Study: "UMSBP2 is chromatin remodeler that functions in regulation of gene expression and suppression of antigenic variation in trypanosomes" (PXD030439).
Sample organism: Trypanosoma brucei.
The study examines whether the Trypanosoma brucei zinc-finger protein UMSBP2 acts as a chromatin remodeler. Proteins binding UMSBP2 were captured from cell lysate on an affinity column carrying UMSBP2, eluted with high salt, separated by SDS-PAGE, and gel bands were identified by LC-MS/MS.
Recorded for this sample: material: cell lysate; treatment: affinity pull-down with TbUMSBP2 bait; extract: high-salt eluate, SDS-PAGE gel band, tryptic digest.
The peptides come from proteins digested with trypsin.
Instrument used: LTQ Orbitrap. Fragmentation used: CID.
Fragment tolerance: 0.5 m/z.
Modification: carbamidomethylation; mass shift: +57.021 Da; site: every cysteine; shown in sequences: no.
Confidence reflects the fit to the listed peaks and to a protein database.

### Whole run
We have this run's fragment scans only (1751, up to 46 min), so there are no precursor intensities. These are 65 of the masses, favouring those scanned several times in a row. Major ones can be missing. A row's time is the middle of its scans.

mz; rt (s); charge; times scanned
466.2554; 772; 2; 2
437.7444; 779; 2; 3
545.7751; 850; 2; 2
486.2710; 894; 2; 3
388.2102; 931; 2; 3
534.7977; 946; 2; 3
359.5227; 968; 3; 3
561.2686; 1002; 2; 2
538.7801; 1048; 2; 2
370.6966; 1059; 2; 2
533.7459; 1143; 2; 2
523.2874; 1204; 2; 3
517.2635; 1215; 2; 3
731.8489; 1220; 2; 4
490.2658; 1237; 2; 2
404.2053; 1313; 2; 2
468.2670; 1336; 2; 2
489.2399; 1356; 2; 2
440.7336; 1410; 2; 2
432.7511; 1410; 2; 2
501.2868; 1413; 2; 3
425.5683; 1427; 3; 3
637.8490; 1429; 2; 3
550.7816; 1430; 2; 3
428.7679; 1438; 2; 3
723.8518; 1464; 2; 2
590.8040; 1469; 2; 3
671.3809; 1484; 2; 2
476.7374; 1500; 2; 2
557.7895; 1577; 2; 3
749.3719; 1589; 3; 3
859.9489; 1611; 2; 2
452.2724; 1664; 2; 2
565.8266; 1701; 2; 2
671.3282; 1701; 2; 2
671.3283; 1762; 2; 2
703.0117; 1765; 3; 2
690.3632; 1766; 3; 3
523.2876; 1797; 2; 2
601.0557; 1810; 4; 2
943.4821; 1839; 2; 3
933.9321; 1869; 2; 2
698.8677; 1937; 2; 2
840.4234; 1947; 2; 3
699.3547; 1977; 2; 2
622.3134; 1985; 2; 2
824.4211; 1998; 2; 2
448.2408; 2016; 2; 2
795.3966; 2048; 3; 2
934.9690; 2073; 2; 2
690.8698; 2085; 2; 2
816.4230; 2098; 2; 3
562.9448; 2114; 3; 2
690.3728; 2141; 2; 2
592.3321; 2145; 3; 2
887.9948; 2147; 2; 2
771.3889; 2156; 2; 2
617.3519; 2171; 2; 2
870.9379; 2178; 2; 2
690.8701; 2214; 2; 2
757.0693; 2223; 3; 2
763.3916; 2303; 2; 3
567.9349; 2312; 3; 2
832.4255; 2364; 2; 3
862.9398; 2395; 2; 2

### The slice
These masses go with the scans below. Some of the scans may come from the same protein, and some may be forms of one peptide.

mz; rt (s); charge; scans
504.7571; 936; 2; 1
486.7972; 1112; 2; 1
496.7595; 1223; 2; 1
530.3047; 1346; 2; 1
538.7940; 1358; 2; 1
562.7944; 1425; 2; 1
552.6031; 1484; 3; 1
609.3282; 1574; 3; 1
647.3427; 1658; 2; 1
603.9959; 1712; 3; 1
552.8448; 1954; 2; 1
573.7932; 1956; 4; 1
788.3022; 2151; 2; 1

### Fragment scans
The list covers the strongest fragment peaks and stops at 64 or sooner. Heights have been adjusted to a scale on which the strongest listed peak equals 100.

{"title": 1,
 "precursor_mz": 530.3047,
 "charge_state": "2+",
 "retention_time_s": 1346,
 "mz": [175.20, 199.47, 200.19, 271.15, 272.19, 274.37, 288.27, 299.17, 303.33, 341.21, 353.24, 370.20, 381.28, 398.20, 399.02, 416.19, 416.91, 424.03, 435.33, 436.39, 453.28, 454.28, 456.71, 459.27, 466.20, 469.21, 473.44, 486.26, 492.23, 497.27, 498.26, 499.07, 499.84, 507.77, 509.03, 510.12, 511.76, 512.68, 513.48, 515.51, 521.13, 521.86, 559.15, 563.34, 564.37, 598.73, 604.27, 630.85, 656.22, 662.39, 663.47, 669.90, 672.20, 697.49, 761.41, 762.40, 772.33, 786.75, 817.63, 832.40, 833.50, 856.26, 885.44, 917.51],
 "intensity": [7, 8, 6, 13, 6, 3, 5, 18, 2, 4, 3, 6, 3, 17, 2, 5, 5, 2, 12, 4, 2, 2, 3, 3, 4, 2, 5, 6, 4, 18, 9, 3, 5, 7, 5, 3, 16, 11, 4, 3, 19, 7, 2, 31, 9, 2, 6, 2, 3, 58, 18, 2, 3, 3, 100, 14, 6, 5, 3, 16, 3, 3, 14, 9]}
Peptide: AAGVVVQM(ox)IR
P(correct): 99%
What each peak is:
175.20: y1+
200.19: b3+
271.15: a4+ or y2-NH3+
288.27: y2+
299.17: b4+
370.20: a5+
398.20: b5+
399.02: b5+ isotope
435.33: y3+
436.39: y3+ isotope
459.27: y8++
497.27: b6+
521.13: prec-H2O++
563.34: y4+
564.37: y4+ isotope
662.39: y5+
663.47: y5+ isotope
761.41: y6+
762.40: y6+ isotope
772.33: b8+
885.44: b9+
917.51: y8+

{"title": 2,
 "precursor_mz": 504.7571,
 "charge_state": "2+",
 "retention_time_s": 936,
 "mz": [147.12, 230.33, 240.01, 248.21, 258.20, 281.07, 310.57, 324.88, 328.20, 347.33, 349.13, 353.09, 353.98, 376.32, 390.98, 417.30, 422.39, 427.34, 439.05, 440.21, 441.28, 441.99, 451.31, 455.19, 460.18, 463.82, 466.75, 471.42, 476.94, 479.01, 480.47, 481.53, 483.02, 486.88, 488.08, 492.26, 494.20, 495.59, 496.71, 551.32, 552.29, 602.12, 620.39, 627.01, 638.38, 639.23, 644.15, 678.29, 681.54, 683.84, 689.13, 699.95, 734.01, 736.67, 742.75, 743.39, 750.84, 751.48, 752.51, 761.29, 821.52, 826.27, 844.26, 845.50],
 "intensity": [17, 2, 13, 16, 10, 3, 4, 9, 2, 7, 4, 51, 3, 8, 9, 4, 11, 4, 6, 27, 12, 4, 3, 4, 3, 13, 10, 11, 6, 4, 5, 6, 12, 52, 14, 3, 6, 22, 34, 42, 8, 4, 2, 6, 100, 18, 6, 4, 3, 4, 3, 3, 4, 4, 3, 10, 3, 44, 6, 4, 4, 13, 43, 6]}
Peptide: EQISGM(ox)VTK
P(correct): 99%
What each peak is:
147.12: y1+
240.01: b2-H2O+
248.21: y2+
258.20: b2+
347.33: y3+
440.21: b4-H2O+
496.71: prec-NH3++
551.32: y5+
552.29: y5+ isotope
620.39: y6-H2O+
638.38: y6+
639.23: y6+ isotope
743.39: b7-H2O+
751.48: y7+
752.51: y7+ isotope

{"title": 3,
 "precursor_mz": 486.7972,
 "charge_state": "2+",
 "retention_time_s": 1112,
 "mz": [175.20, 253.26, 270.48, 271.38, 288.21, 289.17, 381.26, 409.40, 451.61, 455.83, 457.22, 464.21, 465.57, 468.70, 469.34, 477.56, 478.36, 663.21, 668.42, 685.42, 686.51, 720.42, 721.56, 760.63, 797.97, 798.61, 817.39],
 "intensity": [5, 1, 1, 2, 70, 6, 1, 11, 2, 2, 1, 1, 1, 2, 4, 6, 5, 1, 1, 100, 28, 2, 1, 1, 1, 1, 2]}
Peptide: AISLVGSGLR
P(correct): 30%
What each peak is:
175.20: y1+
288.21: y2+
451.61: y9++
685.42: b8+
686.51: b8+ isotope

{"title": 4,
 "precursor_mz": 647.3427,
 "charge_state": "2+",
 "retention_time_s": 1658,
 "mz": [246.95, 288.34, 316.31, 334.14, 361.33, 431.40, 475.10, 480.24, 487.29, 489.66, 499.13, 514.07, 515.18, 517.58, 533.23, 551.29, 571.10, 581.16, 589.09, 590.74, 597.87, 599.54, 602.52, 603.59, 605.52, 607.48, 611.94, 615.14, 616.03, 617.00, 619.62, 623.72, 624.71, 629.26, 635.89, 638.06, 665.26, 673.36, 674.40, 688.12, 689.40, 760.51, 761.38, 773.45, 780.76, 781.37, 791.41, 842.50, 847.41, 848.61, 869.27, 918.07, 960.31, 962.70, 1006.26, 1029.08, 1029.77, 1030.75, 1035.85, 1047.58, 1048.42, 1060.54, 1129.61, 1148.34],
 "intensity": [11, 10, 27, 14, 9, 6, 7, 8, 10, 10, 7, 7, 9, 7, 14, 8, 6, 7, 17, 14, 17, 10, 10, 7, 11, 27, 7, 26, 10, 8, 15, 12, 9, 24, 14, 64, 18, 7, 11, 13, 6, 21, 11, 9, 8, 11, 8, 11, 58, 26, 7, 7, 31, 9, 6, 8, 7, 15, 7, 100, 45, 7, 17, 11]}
Peptide: VM(ox)SLSSAVQDIK
P(correct): 99%
What each peak is:
334.14: b3+
597.87: y11++
638.06: prec-H2O++
673.36: y6+
674.40: b7-H2O+
760.51: y7+
761.38: y7+ isotope
773.45: b8-H2O+
791.41: b8+
847.41: y8+
848.61: y8+ isotope
960.31: y9+
1047.58: y10+
1048.42: y10+ isotope
1129.61: b11-H2O+

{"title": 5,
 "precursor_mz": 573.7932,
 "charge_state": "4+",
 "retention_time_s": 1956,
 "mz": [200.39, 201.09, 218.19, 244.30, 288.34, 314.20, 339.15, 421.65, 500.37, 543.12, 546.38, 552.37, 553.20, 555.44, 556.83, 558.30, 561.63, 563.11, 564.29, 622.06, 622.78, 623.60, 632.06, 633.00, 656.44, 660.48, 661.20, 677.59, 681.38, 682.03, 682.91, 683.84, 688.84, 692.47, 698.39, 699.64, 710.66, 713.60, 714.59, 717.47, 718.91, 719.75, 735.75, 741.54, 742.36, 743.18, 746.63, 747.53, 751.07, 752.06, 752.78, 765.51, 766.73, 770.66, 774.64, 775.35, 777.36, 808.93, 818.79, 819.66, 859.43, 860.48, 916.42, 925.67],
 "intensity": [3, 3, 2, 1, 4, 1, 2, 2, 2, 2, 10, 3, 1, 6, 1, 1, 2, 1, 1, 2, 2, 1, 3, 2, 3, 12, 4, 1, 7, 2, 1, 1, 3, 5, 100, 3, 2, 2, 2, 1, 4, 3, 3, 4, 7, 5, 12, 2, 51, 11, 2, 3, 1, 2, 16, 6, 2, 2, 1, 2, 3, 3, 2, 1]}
Peptide: no confident match

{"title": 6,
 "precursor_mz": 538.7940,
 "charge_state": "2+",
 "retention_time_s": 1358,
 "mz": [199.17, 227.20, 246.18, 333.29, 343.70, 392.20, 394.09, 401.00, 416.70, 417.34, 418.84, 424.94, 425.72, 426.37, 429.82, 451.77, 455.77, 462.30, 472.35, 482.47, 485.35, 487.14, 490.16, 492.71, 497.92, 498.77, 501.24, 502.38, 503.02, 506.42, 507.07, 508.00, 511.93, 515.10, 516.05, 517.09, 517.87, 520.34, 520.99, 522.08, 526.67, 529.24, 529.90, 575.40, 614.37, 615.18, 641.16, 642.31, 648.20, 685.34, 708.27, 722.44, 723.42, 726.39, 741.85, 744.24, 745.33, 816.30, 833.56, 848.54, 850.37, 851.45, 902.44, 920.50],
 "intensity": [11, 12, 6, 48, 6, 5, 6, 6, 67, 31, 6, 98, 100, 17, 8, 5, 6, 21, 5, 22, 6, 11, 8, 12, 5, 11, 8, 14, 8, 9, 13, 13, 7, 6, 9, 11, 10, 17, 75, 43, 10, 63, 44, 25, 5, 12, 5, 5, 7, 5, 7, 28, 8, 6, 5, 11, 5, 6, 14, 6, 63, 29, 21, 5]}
Peptide: LIQM(ox)LESAR
P(correct): 99%
What each peak is:
199.17: a2+
227.20: b2+
246.18: y2+
333.29: y3+
425.72: y7++
462.30: y4+
482.47: y8++
485.35: b4-NH3+
502.38: b4+
529.90: prec-H2O++
575.40: y5+
722.44: y6+
723.42: y6+ isotope
726.39: b6-H2O+
850.37: y7+
851.45: y7+ isotope
902.44: b8+

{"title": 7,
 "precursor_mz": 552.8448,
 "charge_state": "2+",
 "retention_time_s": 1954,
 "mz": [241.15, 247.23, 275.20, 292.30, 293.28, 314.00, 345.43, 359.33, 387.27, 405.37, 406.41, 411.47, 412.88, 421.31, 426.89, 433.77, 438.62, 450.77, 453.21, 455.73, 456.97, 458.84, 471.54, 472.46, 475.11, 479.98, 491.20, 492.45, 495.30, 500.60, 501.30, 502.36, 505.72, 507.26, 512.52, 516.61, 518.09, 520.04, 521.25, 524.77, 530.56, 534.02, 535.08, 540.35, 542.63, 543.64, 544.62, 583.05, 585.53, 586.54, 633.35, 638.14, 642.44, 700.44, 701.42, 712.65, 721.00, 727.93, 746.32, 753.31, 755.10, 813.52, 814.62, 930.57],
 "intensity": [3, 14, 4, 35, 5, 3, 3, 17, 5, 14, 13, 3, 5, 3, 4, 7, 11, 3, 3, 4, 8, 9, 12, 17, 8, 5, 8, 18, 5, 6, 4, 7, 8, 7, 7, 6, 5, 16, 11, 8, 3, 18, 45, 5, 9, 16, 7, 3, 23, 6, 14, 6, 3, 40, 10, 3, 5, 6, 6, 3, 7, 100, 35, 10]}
Peptide: YKLDIIALR
P(correct): 99%
What each peak is:
275.20: b2-NH3+
292.30: b2+
359.33: y3+
387.27: b3-H2O+
405.37: b3+
471.54: y8++
472.46: y4+
502.36: b4-H2O+
543.64: prec-H2O++
585.53: y5+
586.54: y5+ isotope
633.35: b5+
700.44: y6+
701.42: y6+ isotope
813.52: y7+
814.62: y7+ isotope
930.57: b8+

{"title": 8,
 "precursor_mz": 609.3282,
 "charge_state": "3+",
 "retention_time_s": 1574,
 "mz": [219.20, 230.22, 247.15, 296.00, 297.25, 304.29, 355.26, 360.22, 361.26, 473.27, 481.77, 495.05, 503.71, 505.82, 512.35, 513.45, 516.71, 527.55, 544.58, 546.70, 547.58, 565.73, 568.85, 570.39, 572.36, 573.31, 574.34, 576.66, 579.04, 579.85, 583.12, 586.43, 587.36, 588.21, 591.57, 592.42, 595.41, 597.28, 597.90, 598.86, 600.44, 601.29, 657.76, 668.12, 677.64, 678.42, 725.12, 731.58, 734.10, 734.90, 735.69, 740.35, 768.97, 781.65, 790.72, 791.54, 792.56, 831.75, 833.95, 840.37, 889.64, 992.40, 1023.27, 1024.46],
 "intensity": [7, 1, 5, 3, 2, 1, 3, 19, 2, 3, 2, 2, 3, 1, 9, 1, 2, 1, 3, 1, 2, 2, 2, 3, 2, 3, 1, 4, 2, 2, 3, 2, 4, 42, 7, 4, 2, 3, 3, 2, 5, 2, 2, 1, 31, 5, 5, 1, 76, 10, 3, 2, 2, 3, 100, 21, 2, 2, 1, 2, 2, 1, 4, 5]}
Peptide: M(ox)VIITTKPYSEAELSK
P(correct): 99%
What each peak is:
219.20: a2+
247.15: b2+
360.22: b3+
361.26: b3+ isotope
473.27: b4+
512.35: y9++
677.64: y12++
734.10: y13++
740.35: b13++
790.72: y14++

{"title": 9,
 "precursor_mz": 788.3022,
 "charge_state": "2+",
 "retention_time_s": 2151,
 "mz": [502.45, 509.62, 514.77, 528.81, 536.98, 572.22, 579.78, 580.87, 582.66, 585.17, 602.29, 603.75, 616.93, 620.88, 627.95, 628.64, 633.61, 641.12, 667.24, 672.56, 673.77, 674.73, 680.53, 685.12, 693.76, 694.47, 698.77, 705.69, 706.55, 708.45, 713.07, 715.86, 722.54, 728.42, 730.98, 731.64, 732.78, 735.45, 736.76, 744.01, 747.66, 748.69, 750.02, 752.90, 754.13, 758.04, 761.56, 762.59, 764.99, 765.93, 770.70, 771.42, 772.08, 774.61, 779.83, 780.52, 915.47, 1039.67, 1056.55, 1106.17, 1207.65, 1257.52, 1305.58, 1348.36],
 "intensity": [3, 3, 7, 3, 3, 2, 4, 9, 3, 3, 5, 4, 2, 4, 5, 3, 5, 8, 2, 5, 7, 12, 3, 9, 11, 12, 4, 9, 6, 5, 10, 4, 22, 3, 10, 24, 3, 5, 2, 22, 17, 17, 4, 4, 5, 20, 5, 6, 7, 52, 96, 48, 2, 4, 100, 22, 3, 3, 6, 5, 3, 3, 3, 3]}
Peptide: no peptide assigned

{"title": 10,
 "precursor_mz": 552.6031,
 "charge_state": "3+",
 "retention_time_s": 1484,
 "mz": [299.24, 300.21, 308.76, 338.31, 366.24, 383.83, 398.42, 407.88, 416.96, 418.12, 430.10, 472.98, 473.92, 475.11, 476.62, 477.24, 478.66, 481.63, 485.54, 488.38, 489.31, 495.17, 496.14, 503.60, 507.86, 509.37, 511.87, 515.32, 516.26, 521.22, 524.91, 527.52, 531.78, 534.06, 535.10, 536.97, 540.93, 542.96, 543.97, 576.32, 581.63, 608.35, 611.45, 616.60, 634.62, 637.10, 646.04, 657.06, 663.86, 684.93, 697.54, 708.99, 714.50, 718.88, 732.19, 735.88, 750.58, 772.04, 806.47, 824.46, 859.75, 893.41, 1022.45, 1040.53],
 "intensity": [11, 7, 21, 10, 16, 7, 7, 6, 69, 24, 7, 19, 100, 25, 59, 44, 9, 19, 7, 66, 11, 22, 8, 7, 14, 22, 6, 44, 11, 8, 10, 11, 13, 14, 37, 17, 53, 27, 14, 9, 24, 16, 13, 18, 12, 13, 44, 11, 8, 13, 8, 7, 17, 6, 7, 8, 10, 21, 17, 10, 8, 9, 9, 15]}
Peptide: (ac)-ADHELSESEKAIER
P(correct): 99%
What each peak is:
338.31: a3+
366.24: b3+
407.88: y7-H2O++
416.96: y7++
476.62: y12+++
481.63: y8++
488.38: y4+
489.31: y4+ isotope
495.17: b4+
496.14: b4+ isotope
511.87: b9-H2O++
515.32: y13+++
524.91: y9++
581.63: y10++
608.35: b5+
616.60: y5+
646.04: y11++
714.50: y12++
772.04: y13++
824.46: b7+
1040.53: b9+

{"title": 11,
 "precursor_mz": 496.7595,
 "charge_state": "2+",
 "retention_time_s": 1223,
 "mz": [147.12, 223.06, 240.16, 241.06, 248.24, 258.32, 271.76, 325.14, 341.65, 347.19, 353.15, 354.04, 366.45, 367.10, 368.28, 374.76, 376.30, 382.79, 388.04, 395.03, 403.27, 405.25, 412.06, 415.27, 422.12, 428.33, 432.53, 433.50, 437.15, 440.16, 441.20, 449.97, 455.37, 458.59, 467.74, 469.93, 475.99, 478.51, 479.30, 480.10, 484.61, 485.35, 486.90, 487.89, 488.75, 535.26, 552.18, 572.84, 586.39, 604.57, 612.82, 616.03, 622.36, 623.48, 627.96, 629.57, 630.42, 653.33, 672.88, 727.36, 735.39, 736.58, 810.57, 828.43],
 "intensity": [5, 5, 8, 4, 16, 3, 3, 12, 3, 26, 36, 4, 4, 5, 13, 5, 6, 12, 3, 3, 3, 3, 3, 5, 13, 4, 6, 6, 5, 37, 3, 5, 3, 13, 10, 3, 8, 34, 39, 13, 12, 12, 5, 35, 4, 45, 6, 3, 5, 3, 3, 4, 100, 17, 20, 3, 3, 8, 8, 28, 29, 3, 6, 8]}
Compared with scan 2, the neutral mass is about 16.00 Da lighter. Recurring here: that scan's y1+, y2+ and y3+. Shifted by that mass: scan 2's y5+ to 535.26, y6+ to 622.36, y7+ to 735.39.
Peptide: EQISGMVTK
P(correct): 99%
What each peak is:
147.12: y1+
240.16: b2-H2O+
248.24: y2+
347.19: y3+
353.15: b3-H2O+
354.04: b3-H2O+ isotope
368.28: y7++
440.16: b4-H2O+
478.51: y4+
487.89: prec-H2O++
535.26: y5+
622.36: y6+
623.48: y6+ isotope
727.36: b7-H2O+
735.39: y7+
736.58: y7+ isotope
828.43: b8-H2O+

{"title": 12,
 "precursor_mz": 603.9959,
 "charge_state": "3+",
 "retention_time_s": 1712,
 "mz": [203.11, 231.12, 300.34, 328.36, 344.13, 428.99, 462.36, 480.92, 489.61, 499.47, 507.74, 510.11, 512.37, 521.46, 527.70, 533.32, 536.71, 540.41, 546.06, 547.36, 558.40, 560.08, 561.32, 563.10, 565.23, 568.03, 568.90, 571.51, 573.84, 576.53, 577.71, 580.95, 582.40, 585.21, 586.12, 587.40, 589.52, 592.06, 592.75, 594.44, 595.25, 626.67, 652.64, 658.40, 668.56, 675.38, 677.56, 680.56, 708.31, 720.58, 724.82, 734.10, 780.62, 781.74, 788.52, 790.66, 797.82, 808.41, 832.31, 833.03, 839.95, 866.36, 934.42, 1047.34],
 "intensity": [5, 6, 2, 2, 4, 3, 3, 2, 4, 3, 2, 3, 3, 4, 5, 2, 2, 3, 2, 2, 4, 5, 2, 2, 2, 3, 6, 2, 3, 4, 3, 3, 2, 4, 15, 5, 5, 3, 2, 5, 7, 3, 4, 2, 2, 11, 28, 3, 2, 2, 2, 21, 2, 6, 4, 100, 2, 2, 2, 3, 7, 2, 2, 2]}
Relative to scan 8, this peptide measures about 16.00 Da lighter. The peaks in common include scan 8's y9++, y12++, y13++ and y14++. Moved by the same mass: scan 8's b2+ to 231.12, b3+ to 344.13.
Peptide: MVIITTKPYSEAELSK
P(correct): 99%
What each peak is:
203.11: a2+
231.12: b2+
344.13: b3+
512.37: y9++
540.41: b5-H2O+
558.40: b5+
576.53: y10++
677.56: y12++
734.10: y13++
790.66: y14++
839.95: y15++

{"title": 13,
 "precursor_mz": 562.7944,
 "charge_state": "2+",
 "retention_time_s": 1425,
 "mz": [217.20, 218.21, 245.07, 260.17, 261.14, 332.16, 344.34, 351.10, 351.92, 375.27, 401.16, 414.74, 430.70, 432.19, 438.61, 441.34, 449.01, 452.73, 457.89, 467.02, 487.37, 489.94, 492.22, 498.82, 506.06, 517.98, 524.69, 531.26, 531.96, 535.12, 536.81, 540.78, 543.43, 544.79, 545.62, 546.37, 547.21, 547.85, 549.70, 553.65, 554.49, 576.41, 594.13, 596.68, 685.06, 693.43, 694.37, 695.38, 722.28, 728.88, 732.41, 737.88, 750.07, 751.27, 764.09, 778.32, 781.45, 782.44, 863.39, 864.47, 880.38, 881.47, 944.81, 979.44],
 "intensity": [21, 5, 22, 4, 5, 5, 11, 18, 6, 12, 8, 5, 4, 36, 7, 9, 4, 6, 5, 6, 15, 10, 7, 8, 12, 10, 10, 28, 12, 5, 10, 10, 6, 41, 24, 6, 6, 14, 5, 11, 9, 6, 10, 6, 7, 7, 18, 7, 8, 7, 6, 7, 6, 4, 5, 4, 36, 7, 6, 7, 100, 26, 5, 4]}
Peptide: MIVSYVGNNK
P(correct): 99%
What each peak is:
217.20: a2+
245.07: b2+
261.14: y2+
375.27: y3+
432.19: y4+
531.26: y5+
553.65: prec-H2O++
594.13: b5+
693.43: b6+
694.37: y6+
695.38: y6+ isotope
732.41: b7-H2O+
781.45: y7+
782.44: y7+ isotope
863.39: y8-NH3+
864.47: b8+
880.38: y8+
881.47: y8+ isotope

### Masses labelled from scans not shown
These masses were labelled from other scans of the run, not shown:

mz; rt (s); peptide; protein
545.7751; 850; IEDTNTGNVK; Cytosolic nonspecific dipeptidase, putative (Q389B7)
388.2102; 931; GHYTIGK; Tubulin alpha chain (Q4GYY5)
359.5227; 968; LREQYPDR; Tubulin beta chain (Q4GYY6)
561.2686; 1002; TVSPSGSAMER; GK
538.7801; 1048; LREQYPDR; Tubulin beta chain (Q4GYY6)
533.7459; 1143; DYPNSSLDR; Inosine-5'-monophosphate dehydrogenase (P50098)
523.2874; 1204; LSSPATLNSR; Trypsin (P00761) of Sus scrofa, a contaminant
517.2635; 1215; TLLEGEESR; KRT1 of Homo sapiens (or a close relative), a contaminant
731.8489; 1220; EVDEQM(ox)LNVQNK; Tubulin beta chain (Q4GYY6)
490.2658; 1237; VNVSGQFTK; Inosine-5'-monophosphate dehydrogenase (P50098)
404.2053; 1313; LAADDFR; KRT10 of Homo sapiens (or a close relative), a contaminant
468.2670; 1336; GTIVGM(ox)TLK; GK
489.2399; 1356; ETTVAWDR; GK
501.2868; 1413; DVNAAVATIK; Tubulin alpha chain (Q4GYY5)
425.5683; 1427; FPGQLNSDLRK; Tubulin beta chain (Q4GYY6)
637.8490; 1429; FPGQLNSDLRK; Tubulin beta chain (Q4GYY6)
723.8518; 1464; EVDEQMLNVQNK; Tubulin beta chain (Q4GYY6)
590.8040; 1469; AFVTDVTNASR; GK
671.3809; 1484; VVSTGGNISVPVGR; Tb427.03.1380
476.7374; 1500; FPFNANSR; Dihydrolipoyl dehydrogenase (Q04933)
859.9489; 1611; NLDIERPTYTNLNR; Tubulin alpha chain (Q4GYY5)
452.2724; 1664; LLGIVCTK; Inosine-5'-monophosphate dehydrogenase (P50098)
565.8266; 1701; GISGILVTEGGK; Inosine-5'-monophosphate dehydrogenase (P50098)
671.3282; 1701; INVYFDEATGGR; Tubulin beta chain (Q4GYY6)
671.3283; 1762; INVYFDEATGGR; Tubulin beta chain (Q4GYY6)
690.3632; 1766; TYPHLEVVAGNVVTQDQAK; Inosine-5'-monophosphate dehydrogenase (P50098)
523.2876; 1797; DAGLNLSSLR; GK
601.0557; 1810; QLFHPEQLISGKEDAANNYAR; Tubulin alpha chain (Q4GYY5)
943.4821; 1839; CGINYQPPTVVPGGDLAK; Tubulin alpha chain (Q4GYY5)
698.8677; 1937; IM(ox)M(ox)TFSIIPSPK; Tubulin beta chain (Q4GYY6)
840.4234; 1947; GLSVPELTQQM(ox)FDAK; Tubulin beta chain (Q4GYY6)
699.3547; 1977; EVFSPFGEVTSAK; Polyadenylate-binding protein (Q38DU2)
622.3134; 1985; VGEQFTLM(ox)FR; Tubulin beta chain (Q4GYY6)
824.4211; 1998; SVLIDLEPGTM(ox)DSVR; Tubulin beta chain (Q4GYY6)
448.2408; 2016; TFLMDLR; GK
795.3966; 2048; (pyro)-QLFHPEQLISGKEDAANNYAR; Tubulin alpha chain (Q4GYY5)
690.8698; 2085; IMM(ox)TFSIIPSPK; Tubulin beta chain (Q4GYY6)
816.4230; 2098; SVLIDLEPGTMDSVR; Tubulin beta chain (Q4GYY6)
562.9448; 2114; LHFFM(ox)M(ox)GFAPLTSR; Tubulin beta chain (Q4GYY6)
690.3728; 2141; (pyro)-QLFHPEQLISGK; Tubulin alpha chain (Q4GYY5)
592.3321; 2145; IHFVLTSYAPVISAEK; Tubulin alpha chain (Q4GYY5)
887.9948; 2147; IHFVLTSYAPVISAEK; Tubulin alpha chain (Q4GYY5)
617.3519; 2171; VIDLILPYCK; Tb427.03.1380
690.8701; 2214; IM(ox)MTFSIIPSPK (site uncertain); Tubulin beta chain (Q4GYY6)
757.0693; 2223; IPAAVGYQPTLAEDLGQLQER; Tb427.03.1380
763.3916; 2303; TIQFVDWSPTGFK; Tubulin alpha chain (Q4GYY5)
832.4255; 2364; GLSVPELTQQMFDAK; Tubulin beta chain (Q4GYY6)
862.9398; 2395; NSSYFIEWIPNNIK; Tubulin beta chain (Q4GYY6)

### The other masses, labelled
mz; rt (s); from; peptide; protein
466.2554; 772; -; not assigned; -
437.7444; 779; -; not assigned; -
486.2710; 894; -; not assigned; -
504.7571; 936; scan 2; EQISGM(ox)VTK; ERF1
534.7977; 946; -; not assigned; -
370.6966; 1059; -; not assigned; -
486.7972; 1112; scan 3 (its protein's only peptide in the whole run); AISLVGSGLR (only a guess); Tb05.29K2.700, if the peptide is right (rests on one peptide)
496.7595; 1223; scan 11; EQISGMVTK; ERF1
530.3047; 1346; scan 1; AAGVVVQM(ox)IR; Tb04.29M18.640
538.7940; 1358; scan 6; LIQM(ox)LESAR; ERF1
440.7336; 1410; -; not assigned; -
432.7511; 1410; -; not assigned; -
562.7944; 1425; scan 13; MIVSYVGNNK; Succinyl-CoA:3-ketoacid-coenzyme A transferase (Q386P1)
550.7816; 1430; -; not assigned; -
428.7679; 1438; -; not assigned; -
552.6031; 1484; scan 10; (ac)-ADHELSESEKAIER; a variant or close relative of ERF1
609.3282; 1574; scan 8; M(ox)VIITTKPYSEAELSK; Tb04.29M18.640
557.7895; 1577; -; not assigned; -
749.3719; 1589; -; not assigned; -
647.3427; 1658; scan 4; VM(ox)SLSSAVQDIK; Succinyl-CoA:3-ketoacid-coenzyme A transferase (Q386P1)
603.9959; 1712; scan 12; MVIITTKPYSEAELSK; Tb04.29M18.640
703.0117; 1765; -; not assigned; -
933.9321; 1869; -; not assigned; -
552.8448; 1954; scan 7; YKLDIIALR; ERF1
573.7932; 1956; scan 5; not assigned; -
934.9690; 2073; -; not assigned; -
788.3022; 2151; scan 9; not assigned; -
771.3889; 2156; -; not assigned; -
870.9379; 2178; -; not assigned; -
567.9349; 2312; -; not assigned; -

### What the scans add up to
- Scans 1, 8 and 12: 2 peptides of RuvB-like helicase (Tb04.29M18.640, Q583J3). These scans cover residues 53-62 and 355-370 of its 474 residues.
- Scans 2, 6, 7, 10 and 11: 4 peptides of Eukaryotic peptide chain release factor subunit 1 (ERF1, Q9NAX8) or of its close relatives.
- Scans 4 and 13: 2 peptides of Succinyl-CoA:3-ketoacid-coenzyme A transferase (Tb11.02.0290, Q386P1). These scans cover residues 15-26 and 83-92 of its 493 residues.